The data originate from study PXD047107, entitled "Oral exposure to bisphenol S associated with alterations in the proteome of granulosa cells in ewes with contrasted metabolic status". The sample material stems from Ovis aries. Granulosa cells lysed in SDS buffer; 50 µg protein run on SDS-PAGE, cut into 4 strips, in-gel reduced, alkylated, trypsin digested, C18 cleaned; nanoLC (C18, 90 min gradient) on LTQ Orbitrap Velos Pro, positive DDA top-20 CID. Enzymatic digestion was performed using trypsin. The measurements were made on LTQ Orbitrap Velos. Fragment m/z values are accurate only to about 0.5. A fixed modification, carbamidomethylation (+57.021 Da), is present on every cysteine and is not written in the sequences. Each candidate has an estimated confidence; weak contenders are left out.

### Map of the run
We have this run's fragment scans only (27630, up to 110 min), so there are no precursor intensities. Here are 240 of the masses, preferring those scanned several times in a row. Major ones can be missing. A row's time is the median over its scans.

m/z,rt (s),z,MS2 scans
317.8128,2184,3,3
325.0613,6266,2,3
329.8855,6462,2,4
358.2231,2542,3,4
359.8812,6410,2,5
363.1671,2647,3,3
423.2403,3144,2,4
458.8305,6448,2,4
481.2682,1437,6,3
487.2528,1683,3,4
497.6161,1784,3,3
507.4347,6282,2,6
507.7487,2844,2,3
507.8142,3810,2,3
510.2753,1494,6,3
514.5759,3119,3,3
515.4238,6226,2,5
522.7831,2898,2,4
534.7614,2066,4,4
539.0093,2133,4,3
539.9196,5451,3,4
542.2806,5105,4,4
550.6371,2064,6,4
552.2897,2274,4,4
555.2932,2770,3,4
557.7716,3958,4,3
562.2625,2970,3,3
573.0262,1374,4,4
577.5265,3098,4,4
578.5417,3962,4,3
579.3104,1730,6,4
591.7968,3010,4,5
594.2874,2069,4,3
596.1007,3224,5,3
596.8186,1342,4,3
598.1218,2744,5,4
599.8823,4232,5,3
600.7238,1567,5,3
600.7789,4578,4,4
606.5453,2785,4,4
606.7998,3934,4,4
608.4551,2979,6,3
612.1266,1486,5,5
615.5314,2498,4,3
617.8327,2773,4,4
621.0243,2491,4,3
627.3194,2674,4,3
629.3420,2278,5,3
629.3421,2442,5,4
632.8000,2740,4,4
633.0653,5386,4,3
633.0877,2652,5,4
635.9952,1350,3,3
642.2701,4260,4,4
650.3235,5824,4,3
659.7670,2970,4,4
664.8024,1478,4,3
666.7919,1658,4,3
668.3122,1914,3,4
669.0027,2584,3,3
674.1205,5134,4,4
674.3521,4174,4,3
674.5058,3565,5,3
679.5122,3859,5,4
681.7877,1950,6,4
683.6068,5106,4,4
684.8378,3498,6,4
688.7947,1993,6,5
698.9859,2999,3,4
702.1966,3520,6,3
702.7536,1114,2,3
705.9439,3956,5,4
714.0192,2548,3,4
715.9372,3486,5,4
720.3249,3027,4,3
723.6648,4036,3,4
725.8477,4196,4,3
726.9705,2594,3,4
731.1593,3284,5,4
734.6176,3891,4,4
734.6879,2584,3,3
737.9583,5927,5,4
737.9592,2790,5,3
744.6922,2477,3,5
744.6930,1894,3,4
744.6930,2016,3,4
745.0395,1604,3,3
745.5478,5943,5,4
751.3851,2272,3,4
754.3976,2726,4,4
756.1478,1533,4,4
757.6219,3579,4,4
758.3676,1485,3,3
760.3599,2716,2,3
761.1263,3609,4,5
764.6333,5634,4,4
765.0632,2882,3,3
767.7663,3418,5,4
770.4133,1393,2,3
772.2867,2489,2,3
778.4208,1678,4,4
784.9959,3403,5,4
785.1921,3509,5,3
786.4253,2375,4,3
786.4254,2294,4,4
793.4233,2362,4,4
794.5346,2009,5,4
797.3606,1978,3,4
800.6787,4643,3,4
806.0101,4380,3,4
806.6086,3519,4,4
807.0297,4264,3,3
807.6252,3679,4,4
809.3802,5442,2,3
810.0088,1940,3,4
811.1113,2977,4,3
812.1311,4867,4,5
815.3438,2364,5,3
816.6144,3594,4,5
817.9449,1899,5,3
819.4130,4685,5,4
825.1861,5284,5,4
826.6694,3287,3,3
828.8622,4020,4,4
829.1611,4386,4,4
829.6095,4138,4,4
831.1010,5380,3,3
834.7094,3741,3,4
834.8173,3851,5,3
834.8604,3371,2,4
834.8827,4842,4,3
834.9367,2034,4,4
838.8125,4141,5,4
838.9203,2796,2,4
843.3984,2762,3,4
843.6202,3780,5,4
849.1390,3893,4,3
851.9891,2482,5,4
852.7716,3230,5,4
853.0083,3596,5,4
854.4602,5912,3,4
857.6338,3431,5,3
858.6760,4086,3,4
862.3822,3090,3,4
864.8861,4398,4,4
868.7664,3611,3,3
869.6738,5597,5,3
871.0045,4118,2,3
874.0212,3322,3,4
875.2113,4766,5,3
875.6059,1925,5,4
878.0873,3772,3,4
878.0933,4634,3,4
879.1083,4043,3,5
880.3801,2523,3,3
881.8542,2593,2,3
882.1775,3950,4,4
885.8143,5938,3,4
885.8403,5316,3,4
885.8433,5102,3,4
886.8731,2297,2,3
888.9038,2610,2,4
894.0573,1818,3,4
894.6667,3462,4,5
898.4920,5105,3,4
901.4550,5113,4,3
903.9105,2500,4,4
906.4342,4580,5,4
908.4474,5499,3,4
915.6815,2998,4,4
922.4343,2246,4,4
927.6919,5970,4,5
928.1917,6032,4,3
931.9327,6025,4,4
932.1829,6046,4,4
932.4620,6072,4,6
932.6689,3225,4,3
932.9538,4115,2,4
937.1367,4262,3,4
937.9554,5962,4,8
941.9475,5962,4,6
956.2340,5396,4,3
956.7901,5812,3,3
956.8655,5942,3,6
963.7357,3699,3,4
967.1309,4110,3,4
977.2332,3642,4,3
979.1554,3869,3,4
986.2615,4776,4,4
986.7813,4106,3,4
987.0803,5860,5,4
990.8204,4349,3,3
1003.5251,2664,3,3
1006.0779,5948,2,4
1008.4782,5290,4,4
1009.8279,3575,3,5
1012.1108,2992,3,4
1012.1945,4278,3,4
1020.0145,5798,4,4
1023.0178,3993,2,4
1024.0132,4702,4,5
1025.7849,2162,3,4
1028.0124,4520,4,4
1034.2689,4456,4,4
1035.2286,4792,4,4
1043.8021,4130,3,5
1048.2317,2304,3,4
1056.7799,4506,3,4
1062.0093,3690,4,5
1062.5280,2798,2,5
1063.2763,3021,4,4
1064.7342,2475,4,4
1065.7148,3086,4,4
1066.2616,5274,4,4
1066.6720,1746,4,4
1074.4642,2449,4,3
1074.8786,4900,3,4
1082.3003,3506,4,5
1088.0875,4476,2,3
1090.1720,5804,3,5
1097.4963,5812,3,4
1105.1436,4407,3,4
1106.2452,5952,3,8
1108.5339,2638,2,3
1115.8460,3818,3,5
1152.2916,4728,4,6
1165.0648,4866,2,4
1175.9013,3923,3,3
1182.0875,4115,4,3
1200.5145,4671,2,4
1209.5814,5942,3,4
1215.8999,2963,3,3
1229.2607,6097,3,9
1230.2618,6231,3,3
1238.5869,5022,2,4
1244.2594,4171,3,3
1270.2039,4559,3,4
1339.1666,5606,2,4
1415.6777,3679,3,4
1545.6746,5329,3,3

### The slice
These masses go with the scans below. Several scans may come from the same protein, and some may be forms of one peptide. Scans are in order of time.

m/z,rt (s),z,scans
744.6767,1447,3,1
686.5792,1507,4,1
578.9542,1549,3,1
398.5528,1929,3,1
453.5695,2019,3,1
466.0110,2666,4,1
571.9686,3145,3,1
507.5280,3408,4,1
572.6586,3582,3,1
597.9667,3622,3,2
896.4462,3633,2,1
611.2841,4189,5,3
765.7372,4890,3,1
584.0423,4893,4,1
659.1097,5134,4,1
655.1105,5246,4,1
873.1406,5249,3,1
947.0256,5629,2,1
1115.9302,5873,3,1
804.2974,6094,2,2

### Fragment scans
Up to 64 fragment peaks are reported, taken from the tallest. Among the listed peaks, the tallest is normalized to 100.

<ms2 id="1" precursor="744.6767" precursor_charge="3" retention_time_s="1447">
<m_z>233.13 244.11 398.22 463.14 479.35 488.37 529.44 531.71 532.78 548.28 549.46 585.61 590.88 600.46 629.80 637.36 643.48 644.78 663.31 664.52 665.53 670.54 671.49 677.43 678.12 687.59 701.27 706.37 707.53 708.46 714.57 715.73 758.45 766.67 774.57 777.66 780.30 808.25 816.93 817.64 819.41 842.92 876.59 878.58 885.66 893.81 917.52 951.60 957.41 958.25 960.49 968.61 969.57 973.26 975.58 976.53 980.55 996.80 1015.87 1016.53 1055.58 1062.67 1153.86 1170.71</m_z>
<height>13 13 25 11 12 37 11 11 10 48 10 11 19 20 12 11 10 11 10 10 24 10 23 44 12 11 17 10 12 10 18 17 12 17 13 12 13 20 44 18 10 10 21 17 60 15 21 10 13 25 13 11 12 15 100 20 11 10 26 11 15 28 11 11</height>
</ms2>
Peak annotations: y(2) +PK (244.11) | y(5) +CGS (548.28) | y(6) +D (663.31) | y(8) +SK (878.58) | y(9) +P (975.58) | y(9)++ (488.37) | y(10) +S (1062.67) | y(13)++ +GPL (665.53) | y(15)++ +TT (766.67) | y(16)++ +T (816.93) | y(17)++ +H (885.66) | y(19)++ +PY (1015.87) | b(4) (463.14) | b(5) +H (600.46) | b(6) +T (701.27) | b(9) +TTG (960.49) | b(10)++ +P (529.44) | b(11) +L (1170.71) | b(13)++ +SP (678.12) | b(16)++ +SKD (842.92) | b(18)++ +CG (951.60) | y(5) M+1 (549.46) | y(9) M+1 (976.53)
ID: SDPYHTTTGPLSPSKDCGSPK
Certainty: almost certain, 99%
Not ruled out: nothing close
From: Gap junction protein alpha 1 (GJA1, A0AC11DBT1)

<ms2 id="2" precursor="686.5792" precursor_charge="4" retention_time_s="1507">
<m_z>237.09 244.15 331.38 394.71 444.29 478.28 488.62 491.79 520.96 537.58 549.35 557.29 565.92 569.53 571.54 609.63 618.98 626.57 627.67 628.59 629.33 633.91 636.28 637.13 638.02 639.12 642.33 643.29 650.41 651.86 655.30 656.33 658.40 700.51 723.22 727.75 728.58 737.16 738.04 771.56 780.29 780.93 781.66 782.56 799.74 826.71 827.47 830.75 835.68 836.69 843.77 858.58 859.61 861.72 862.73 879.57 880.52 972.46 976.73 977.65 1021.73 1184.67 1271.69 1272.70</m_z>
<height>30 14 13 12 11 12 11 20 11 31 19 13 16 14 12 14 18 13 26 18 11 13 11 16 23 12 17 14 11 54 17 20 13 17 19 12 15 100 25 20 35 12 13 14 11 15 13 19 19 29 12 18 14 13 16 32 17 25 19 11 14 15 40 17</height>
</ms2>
Peak annotations: y(8) (782.56) | y(9) +P (879.57) | y(10) +P (976.73) | y(11)++ +P (537.58) | y(12)++ +G (565.92) | y(13)++ +S (609.63) | y(14)++ +G (638.02) | y(16)++ +PT (737.16) | y(17)++ +S (780.29) | b(5) (571.54) | b(6) +E (700.51) | b(8) +GT (858.58) | b(9) +Y (1021.73) | b(10) +Y (1184.67) | b(11) +S (1271.69) | y(9) M+1 (880.52) | y(10) M+1 (977.65) | b(11) M+1 (1272.70)
ID: VDKNNEGTYYSPTGSGPPPSGSHVAPK
Certainty: almost certain, 99%
Not ruled out: nothing close
From: Ceruloplasmin (CP, Q9XT27)

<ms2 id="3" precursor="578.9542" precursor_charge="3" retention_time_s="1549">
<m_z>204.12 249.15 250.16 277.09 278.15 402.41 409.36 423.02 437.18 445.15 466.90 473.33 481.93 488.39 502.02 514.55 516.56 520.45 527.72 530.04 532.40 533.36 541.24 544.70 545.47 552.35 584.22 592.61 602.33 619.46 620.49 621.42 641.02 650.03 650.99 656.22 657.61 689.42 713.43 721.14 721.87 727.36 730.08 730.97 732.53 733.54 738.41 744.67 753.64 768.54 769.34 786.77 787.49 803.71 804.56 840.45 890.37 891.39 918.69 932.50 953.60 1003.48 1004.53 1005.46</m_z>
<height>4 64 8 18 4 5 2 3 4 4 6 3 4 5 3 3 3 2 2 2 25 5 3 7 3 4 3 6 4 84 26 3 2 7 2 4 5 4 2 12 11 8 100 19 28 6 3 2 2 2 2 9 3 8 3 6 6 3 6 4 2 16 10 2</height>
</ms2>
Peak annotations: y(7) (732.53) | b(9) (890.37) | b(10) or y(10) (1003.48) | y(7) M+1 (733.54) | b(9) M+1 (891.39)
ID: QLGCGESGTLNSSVGLR
Certainty: less likely, 35%
Not ruled out: something else (more likely than not, 65%)
From: Uncharacterized protein (LOC114113791, A0AC11B4L1), if the peptide is right

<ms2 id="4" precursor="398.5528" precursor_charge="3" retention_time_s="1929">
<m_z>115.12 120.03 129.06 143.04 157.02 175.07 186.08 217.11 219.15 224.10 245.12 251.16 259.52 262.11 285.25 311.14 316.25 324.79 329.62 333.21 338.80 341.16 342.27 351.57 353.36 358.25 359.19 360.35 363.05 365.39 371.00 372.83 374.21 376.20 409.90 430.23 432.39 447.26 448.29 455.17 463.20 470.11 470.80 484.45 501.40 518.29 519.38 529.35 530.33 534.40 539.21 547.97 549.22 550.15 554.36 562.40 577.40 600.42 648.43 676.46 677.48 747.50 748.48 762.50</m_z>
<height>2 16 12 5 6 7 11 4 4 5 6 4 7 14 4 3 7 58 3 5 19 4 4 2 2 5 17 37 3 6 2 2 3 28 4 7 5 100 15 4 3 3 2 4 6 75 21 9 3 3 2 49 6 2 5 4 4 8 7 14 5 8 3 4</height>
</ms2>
Peak annotations: y(1) +R (175.07) | y(2) +S (262.11) | y(3) +N (376.20) | y(4) +A (447.26) | y(5) +A (518.29) | y(6)++ +F (333.21) | y(7) +P (762.50) | y(10)++ +GKF (547.97) | b(3) +VGK (285.25) | b(4) +F (432.39) | b(5) +P (529.35) | b(6) +F (676.46) | b(6)++ (338.80) | b(7) +A (747.50) | y(3)-H2O (358.25) | y(3)-NH3 (359.19) | a(2) (129.06) | imm. F (120.03) | y(4) M+1 (448.29) | b(5) M+1 (530.33) | b(6) M+1 (677.48) | b(7) M+1 (748.48)
ID: VGKFPFAANSR
Certainty: almost certain, 99%
Not ruled out: nothing close
From: Dihydrolipoyl dehydrogenase (JEQ12_015488, A0A6P3EBV7)

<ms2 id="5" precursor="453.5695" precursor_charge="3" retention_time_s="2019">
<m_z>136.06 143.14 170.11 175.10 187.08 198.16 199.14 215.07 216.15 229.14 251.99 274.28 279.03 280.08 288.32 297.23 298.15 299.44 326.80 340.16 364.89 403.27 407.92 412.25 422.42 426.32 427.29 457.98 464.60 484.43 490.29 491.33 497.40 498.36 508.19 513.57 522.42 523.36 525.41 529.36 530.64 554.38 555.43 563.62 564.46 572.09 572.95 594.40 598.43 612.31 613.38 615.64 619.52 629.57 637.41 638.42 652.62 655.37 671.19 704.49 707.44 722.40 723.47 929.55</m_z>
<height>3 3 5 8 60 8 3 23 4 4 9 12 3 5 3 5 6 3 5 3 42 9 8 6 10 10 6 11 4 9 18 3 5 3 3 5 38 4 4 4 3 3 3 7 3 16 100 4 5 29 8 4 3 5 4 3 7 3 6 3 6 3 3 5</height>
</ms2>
Peak annotations: y(1) +R (175.10) | y(2) +V (274.28) | y(3) +E (403.27) | y(4) +S (490.29) | y(5) +F (637.41) | y(7) +YE (929.55) | y(8)++ +K (529.36) | y(9)++ +S (572.95) | b(2) +TL (215.07) | b(5)++ +SKY (297.23) | b(6) +E (722.40) | b(2)-NH3 (198.16) | b(4)-H2O (412.25) | b(7)-H2O++ (426.32) | a(2) (187.08) | imm. Y (136.06) | y(4) M+1 (491.33)
ID: TLSKYEFSEVR
Certainty: almost certain, 99%
Not ruled out: nothing close
From: Uncharacterized protein (CRELD2, A0AC11DNS4)

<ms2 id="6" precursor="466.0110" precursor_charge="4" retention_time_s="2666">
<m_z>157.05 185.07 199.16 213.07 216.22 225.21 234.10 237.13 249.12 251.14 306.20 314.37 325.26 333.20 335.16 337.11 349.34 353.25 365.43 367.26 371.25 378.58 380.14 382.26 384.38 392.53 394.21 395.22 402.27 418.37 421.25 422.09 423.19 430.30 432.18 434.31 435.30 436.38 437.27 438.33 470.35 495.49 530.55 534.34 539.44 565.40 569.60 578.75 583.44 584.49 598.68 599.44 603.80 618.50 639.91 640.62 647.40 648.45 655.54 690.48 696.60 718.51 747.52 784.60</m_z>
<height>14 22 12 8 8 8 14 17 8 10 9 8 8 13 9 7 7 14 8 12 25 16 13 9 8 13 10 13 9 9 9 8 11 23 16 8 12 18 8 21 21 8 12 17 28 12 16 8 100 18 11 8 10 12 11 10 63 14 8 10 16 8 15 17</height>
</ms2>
Peak annotations: y(4) (470.35) | y(5) +L (583.44) | y(9)++ (539.44) | b(4) (534.34) | b(5) +I (647.40) | b(10)++ (639.91) | y(2)-H2O (216.22) | y(5)-H2O (565.40) | y(11)-H2O++ (655.54) | b(3)-H2O or y(3)-H2O (353.25) | y(3) or b(3) (371.25) | y(6) or b(11)++ (696.60) | y(5) M+1 (584.49) | b(5) M+1 (648.45)
ID: DRVYIHPFHLLVHSK
Certainty: almost certain, 99%
Not ruled out: nothing close
From: Angiotensinogen (AGT, P20757)

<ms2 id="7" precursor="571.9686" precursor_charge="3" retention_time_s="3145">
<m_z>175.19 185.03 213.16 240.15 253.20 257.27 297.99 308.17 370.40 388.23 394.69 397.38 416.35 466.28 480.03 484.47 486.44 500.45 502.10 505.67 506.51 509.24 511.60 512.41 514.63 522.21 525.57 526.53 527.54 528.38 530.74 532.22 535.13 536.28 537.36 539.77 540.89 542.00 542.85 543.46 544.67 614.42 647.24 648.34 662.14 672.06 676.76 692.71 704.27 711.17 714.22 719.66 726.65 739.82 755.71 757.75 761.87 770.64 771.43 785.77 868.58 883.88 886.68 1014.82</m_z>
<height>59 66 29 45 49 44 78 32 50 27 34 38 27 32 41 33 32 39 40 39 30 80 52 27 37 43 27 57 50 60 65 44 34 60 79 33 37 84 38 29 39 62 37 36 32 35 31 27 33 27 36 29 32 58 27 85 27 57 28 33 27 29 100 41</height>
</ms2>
Peak annotations: none made
ID: unknown

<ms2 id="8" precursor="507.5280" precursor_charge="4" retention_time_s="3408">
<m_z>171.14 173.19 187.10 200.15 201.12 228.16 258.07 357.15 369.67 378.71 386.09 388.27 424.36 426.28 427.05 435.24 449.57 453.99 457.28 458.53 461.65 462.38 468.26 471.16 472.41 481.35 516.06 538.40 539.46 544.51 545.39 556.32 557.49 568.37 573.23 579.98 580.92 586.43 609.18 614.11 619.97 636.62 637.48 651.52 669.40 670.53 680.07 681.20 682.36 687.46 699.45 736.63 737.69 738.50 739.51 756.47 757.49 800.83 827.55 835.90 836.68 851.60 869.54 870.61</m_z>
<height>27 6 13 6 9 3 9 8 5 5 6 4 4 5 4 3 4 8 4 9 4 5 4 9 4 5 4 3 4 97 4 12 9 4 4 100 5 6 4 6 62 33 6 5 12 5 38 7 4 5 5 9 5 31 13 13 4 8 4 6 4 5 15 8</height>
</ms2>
Peak annotations: y(7)++ (458.53) | y(9)++ +GD (544.51) | y(10)++ +A (579.98) | y(11)++ +L (636.62) | y(12)++ +S (680.07) | y(12)+++ (453.99) | y(13)++ +L (736.63) | y(17)+++ (619.97) | b(2) +GL (171.14) | b(3) +G (228.16) | b(4) +E (357.15) | b(6) +AQ (556.32) | b(7) +L (669.40) | b(8) +S (756.47) | b(9) +L (869.54) | b(9)++ (435.24) | b(10)++ +A (471.16) | b(8)-H2O (738.50) | a(3) (200.15) | b(7) M+1 (670.53) | b(8)-H2O M+1 (739.51) | b(8) M+1 (757.49) | b(9) M+1 (870.61)
ID: GLGEAQLSLAGDVDELKRR
Certainty: almost certain, 99%
Not ruled out: nothing close
From: Cytoskeleton-associated protein 4 (JEQ12_014754, A0A836AKH0)

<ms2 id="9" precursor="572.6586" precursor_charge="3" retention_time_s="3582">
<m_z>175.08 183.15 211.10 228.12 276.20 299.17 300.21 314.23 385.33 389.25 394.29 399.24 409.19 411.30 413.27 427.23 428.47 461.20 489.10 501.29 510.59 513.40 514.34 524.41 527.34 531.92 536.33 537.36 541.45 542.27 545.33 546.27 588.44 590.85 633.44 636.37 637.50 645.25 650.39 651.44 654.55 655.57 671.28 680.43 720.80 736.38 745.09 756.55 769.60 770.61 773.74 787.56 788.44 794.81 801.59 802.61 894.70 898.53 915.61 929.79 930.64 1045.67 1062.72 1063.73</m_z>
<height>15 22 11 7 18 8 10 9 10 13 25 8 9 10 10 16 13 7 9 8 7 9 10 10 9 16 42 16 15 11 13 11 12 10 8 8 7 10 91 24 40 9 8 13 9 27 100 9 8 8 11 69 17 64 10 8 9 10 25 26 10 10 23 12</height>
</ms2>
Peak annotations: y(1) +R (175.08) | y(2) +T (276.20) | y(3) +L (389.25) | y(4) +F (536.33) | y(5) +N (650.39) | y(6) +H (787.56) | y(7) +Q (915.61) | y(8) +F (1062.72) | y(8)++ (531.92) | y(9)++ +I (588.44) | y(10)++ +L (645.25) | y(11)++ +A (680.43) | y(12)++ +E (745.09) | y(13)++ +V (794.81) | b(2) +KV (228.12) | b(5) +EAL (541.45) | b(6) +I (654.55) | b(7) +F (801.59) | b(8) +Q (929.79) | b(10)++ +HN (590.85) | y(5)-NH3 (633.44) | y(6)-H2O (769.60) | y(6)-NH3 (770.61) | b(4)-NH3 (411.30) | y(6)++ or b(10)+++ (394.29) | y(4) M+1 (537.36) | y(5) M+1 (651.44) | b(6) M+1 (655.57) | y(6) M+1 (788.44) | b(8) M+1 (930.64) | y(8) M+1 (1063.73)
ID: KVEALIFQHNFLTR
Certainty: almost certain, 99%
Not ruled out: nothing close
From: Angiotensinogen (AGT, P20757)

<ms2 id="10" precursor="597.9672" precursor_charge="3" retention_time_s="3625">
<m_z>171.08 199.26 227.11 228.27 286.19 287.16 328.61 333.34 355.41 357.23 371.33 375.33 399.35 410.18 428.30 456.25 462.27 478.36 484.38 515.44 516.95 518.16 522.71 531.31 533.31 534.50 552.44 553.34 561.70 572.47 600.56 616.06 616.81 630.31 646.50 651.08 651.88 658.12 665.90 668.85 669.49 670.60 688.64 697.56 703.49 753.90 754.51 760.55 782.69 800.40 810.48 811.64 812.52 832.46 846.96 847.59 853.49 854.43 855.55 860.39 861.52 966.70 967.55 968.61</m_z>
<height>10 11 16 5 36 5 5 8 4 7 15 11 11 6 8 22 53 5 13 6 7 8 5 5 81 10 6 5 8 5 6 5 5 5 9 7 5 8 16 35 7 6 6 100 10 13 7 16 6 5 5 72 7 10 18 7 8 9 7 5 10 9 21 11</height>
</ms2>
Peak annotations: y(3) +TVR (375.33) | y(4) +S (462.27) | y(5) +A (533.31) | y(6) +L (646.50) | y(7) +G (703.49) | y(8) +G (760.55) | y(14)++ (668.85) | y(15)++ +G (697.56) | y(16)++ +L (753.90) | y(17)++ +D (811.64) | y(18)++ +A (846.96) | b(2) +VA (171.08) | b(3) +D (286.19) | b(4) +L (399.35) | b(5) +G (456.25) | b(9) (832.46) | b(11)++ +AE (516.95) | b(14)++ +GGL (630.31) | b(15)++ +A (665.90) | y(3)-H2O (357.23) | y(5)-H2O (515.44) | a(4) (371.33) | a(5) (428.30) | y(5) M+1 (534.50)
ID: VADLGPAADAEGGLASTVR + a sodium ion in place of a proton (+21.982 Da) (site open)
Certainty: highly likely, 90%
Not ruled out: nothing close
From: Cytoskeleton-associated protein 4 (JEQ12_014754, A0A836AKH0)

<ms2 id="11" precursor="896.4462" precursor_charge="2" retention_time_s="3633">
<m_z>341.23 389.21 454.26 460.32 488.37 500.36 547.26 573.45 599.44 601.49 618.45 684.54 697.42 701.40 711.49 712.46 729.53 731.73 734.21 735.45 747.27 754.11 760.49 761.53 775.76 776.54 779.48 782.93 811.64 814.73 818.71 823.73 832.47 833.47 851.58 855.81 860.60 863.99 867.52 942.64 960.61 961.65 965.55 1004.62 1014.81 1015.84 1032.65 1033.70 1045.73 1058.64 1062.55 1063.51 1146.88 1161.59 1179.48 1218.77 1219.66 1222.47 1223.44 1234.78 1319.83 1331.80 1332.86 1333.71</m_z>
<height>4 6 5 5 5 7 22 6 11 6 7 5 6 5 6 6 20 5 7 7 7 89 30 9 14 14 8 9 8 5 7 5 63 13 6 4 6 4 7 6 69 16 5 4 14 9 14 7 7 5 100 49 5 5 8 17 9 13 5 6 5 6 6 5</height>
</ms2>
Peak annotations: none made
ID: unknown

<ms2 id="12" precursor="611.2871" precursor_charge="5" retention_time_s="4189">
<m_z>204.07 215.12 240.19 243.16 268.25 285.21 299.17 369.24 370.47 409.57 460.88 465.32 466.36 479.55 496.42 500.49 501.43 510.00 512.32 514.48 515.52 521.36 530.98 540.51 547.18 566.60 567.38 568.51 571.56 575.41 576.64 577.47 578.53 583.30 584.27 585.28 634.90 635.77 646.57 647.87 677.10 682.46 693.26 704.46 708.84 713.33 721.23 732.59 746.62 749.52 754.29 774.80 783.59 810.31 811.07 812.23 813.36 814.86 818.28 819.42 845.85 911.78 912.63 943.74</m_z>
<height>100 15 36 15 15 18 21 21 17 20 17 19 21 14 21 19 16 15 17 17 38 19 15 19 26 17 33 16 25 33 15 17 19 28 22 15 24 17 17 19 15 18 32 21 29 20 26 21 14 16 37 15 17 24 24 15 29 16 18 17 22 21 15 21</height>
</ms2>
Peak annotations: none made
ID: none found

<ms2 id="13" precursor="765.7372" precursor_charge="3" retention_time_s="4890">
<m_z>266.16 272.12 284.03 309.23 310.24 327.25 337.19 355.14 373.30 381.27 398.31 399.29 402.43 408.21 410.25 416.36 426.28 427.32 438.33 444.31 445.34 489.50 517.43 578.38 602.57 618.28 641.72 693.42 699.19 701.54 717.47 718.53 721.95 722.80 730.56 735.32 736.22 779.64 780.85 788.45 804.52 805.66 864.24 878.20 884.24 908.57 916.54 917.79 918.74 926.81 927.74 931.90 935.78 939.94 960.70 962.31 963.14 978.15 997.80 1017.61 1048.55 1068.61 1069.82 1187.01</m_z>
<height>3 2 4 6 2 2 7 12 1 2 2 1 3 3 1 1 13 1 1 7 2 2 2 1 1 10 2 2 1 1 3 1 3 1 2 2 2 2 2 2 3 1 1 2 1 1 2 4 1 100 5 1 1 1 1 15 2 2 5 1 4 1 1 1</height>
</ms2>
Peak annotations: y(3) +NLR (402.43) | y(6) +SLD (717.47) | y(7) +S (804.52) | y(15)++ (878.20) | y(16)++ +P (926.81) | y(16)+++ (618.28) | y(17)++ +A (962.31) | y(18)++ +A (997.80) | b(5) (444.31) | b(4)-H2O (355.14) | b(5)-H2O (426.28) | b(5)-H2O M+1 (427.32) | b(5) M+1 (445.34) | y(6) M+1 (718.53) | y(7) M+1 (805.66)
ID: EATAAPPQDLLDRLSSLDNLR
Certainty: almost certain, 99%
Not ruled out: nothing close
From: Cytoskeleton-associated protein 4 (JEQ12_014754, A0A836AKH0)

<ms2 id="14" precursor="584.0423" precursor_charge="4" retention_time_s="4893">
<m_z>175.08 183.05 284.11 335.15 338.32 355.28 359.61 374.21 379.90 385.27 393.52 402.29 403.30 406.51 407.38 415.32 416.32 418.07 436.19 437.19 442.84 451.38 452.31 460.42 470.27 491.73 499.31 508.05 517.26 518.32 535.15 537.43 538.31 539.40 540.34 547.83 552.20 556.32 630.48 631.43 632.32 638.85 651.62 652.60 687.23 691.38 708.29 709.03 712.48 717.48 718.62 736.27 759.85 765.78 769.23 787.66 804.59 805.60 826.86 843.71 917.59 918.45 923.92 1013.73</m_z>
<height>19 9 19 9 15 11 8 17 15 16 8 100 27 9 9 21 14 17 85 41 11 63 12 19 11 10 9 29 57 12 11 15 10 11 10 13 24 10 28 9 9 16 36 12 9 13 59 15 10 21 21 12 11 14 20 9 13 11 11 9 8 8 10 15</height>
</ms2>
Against scan 13, this peptide measures about 37.95 Da heavier. Shared peaks include that scan's y(3), y(6) and y(7).
Peak annotations: y(1) +R (175.08) | y(3) +NL (402.29) | y(4) +D (517.26) | y(5) +L (630.48) | y(6) +S (717.48) | y(7) +S (804.59) | y(8) +L (917.59) | y(11)++ +LDR (651.62) | y(12)++ +L (708.29) | b(13)++ (709.03) | y(3)-NH3 (385.27) | y(4)-H2O (499.31) | y(13)++ or b(14)++ (765.78) | y(3) M+1 (403.30) | y(4) M+1 (518.32) | y(5) M+1 (631.43)
ID: EATAAPPQDLLDRLSSLDNLR and a potassium ion in place of a proton (+37.956 Da), position not fixed by the fragments
Certainty: highly likely, 90%
Not ruled out: nothing close
From: Cytoskeleton-associated protein 4 (JEQ12_014754, A0A836AKH0)

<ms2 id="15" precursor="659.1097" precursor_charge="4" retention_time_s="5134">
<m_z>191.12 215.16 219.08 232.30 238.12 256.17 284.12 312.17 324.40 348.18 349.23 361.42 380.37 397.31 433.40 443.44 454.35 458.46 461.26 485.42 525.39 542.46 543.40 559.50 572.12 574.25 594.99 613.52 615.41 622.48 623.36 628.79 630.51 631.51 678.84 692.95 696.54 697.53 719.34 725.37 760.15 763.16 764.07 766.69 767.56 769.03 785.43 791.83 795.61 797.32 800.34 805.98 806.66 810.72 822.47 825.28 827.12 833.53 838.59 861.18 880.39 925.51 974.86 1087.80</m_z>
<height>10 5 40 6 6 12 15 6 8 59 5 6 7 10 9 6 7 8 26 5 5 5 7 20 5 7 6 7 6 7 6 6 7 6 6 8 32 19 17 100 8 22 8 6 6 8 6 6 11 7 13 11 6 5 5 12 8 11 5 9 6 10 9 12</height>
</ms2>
Peak annotations: y(2) +GR (232.30) | y(4) +LL (458.46) | y(5) +T (559.50) | y(6) +H (696.54) | y(7) +V (795.61) | y(14)++ (825.28) | y(16)++ +EA (925.51) | y(17)++ +V (974.86) | y(20)+++ +PGA (725.37) | y(21)+++ +L (763.16) | y(22)+++ +E (805.98) | b(2) +M(ox)A (219.08) | b(3) +E (348.18) | b(4) +L (461.26) | b(6) +PG (615.41) | b(8) +AV (785.43) | y(2)-NH3 (215.16) | a(2) (191.12)
ID: M(ox)AELPGAVEALQKVQEQVHTLLGR
Certainty: almost certain, 99%
Not ruled out: nothing close
From: Cytoskeleton-associated protein 4 (JEQ12_014754, A0A836AKH0)

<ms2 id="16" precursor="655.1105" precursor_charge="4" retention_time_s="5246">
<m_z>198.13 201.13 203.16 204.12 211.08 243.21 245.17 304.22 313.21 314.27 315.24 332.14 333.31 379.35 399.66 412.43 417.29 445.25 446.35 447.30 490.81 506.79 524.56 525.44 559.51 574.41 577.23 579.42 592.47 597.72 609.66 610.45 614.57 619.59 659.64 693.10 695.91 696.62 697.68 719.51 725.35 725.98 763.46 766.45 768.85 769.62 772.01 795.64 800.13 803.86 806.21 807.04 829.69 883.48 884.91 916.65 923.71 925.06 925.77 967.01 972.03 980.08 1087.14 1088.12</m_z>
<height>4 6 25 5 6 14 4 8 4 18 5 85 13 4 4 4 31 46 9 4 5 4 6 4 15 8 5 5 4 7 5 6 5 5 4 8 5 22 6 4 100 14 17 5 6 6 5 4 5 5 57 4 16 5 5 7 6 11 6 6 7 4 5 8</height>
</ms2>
Against scan 15, the neutral mass is about 16.00 Da lighter. The peaks in common include that scan's y(5), y(6), y(7), y(16)++, y(20)+++ and y(22)+++. Moved by the same mass: scan 15's b(2) to 203.16, b(3) to 332.14, b(4) to 445.25, b(8) to 769.62.
Peak annotations: y(5) (559.51) | y(6) +H (696.62) | y(7) +V (795.64) | y(8) +Q (923.71) | y(16)++ (925.06) | y(20)++ (1087.14) | y(20)+++ (725.35) | y(22)+++ +EL (806.21) | y(23)+++ +A (829.69) | b(2) +MA (203.16) | b(3) +E (332.14) | b(4) +L (445.25) | b(8) (769.62) | b(3)-H2O (314.27) | a(3) (304.22) | a(4) (417.29) | b(4) M+1 (446.35) | y(6) M+1 (697.68)
ID: MAELPGAVEALQKVQEQVHTLLGR
Certainty: almost certain, 99%
Not ruled out: nothing close
From: Cytoskeleton-associated protein 4 (JEQ12_014754, A0A836AKH0)

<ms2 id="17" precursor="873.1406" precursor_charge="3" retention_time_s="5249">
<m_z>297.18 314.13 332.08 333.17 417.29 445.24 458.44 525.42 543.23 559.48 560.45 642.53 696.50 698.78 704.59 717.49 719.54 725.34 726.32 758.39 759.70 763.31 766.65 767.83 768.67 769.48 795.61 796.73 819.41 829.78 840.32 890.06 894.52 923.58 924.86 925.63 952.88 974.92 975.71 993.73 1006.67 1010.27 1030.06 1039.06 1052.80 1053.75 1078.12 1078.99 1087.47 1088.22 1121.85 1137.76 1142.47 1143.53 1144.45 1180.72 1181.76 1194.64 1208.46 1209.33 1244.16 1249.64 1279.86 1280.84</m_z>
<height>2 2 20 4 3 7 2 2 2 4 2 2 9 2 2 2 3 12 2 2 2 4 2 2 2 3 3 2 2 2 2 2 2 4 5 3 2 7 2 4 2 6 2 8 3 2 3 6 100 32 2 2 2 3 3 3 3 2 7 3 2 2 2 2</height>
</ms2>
The same neutral mass as scan 16, at another charge and at about the same time. Shared peaks include that scan's b(4), b(8), y(5), y(6), y(7), y(8), y(20)++ and y(20)+++.
Peak annotations: y(4) (458.44) | y(5) +T (559.48) | y(6) +H (696.50) | y(7) +V (795.61) | y(8) +Q (923.58) | y(9) +E (1052.80) | y(10) +Q (1180.72) | y(13)++ +QKV (768.67) | y(18)++ (1010.27) | y(20)++ +PG (1087.47) | y(20)+++ (725.34) | y(22)++ +EL (1208.46) | b(3) +MAE (332.08) | b(4) +L (445.24) | b(8) (769.48) | b(3)-H2O (314.13) | a(4) (417.29) | y(5) M+1 (560.45) | y(7) M+1 (796.73) | y(9) M+1 (1053.75) | y(10) M+1 (1181.76)
ID: MAELPGAVEALQKVQEQVHTLLGR
Certainty: almost certain, 99%
Not ruled out: nothing close
From: Cytoskeleton-associated protein 4 (JEQ12_014754, A0A836AKH0)

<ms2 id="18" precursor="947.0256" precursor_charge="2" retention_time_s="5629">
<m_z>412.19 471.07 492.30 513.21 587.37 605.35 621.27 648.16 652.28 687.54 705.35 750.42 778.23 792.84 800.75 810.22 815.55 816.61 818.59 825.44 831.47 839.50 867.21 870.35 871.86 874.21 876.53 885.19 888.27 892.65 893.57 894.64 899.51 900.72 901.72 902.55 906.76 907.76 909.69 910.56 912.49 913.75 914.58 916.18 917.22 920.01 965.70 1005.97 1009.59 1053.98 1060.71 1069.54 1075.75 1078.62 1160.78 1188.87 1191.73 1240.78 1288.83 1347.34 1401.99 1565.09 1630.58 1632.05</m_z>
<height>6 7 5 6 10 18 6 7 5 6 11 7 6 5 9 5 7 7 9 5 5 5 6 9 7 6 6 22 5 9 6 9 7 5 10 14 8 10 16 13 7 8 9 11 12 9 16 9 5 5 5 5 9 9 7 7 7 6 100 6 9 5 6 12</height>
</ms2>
Peak annotations: y(6) (705.35) | y(7) +I (818.59) | y(8) +F (965.70) | y(9) +L (1078.62) | y(10) +I (1191.73) | y(11) +P (1288.83) | y(12) +L (1401.99) | y(13) +Y (1565.09) | b(4) (492.30) | b(5) +L (605.35) | b(7) +PI (815.55) | b(9) +LF (1075.75) | b(10) +I (1188.87) | b(14) (1632.05) | y(6)-H2O (687.54) | y(9)-H2O (1060.71) | b(5)-H2O (587.37) | a(10) (1160.78)
ID: TVQYLPILFIDQLSSR
Certainty: almost certain, 99%
Not ruled out: nothing close
From: CLPTM1 like (CLPTM1L, A0AC11BHM5)

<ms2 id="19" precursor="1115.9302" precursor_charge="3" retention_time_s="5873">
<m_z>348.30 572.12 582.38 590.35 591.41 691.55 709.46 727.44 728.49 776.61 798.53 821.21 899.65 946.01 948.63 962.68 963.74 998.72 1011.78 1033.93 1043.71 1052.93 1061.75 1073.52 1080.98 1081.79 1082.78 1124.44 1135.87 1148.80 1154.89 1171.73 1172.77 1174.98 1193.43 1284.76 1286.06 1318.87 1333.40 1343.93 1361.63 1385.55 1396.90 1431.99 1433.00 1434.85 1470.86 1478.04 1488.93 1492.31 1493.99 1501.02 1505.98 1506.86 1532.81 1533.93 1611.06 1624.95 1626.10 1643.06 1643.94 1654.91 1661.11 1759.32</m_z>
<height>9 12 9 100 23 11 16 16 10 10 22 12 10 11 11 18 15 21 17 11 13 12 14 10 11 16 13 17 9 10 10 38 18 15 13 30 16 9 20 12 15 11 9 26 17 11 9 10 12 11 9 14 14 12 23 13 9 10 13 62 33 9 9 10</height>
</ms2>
Peak annotations: y(8) (776.61) | y(10) +VS (962.68) | y(11) +V (1061.75) | y(22)++ (1124.44) | y(23)++ +T (1174.98) | b(9) (899.65) | b(10) +V (998.72) | b(16) (1611.06) | b(25)++ (1286.06) | y(11)-H2O (1043.71) | b(29)-H2O++ (1434.85)
ID: NILIATGSEVTPFPGITIDEDTVVSSTGALSLK
Certainty: more likely than not, 80%
Not ruled out: something else (less likely, 20%)
From: Dihydrolipoyl dehydrogenase (JEQ12_015488, A0A6P3EBV7), if the peptide is right

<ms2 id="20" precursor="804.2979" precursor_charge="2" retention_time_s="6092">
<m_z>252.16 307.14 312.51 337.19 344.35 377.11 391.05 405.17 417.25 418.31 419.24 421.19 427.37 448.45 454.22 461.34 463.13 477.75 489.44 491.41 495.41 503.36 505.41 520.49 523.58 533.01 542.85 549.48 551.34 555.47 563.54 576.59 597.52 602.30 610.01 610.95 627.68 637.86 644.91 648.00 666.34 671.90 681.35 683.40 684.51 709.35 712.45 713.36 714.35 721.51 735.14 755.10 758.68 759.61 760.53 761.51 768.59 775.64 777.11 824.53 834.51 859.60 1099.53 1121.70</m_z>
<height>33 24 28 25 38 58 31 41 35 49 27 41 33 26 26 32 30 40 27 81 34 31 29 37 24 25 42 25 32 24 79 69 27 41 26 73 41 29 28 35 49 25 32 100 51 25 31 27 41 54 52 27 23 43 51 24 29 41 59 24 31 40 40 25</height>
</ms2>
Peak annotations: none made
ID: not identified

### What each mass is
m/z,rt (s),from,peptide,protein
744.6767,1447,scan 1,SDPYHTTTGPLSPSKDCGSPK,GJA1
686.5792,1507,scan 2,VDKNNEGTYYSPTGSGPPPSGSHVAPK,CP
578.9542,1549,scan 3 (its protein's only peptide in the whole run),QLGCGESGTLNSSVGLR (only a guess),"Uncharacterized protein (A0AC11B4L1), if the peptide is right (rests on one peptide)"
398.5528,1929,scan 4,VGKFPFAANSR,Dihydrolipoyl dehydrogenase (A0A6P3EBV7)
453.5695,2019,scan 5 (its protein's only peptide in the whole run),TLSKYEFSEVR,CRELD2 (rests on one peptide)
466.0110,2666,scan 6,DRVYIHPFHLLVHSK,AGT
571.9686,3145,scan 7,unknown,-
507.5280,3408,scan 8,GLGEAQLSLAGDVDELKRR,Cytoskeleton-associated protein 4 (A0A836AKH0)
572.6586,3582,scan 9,KVEALIFQHNFLTR,AGT
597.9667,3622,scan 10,"VADLGPAADAEGGLASTVR and a sodium ion in place of a proton (+21.982 Da), position not fixed by the fragments",Cytoskeleton-associated protein 4 (A0A836AKH0)
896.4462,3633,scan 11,unknown,-
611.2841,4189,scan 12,unknown,-
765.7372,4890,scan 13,EATAAPPQDLLDRLSSLDNLR,Cytoskeleton-associated protein 4 (A0A836AKH0)
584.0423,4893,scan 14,EATAAPPQDLLDRLSSLDNLR with a potassium ion in place of a proton (+37.956 Da) (unlocalised),Cytoskeleton-associated protein 4 (A0A836AKH0)
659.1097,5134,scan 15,M(ox)AELPGAVEALQKVQEQVHTLLGR,Cytoskeleton-associated protein 4 (A0A836AKH0)
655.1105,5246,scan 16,MAELPGAVEALQKVQEQVHTLLGR,Cytoskeleton-associated protein 4 (A0A836AKH0)
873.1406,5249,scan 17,MAELPGAVEALQKVQEQVHTLLGR,Cytoskeleton-associated protein 4 (A0A836AKH0)
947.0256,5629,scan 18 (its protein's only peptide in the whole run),TVQYLPILFIDQLSSR,CLPTM1L (rests on one peptide)
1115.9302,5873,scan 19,NILIATGSEVTPFPGITIDEDTVVSSTGALSLK (uncertain),"Dihydrolipoyl dehydrogenase (A0A6P3EBV7), if the peptide is right"
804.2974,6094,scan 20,unknown,-

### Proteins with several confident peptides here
- Scans 6 and 9: 2 peptides of Angiotensinogen (AGT, P20757). These scans cover residues 25-39 and 346-359 of its 476 residues.
- Scans 8, 10, 13, 14, 15, 16 and 17: 4 peptides of Cytoskeleton-associated protein 4 (JEQ12_014754, A0A836AKH0). These scans cover residues 449-531 of its 593 residues.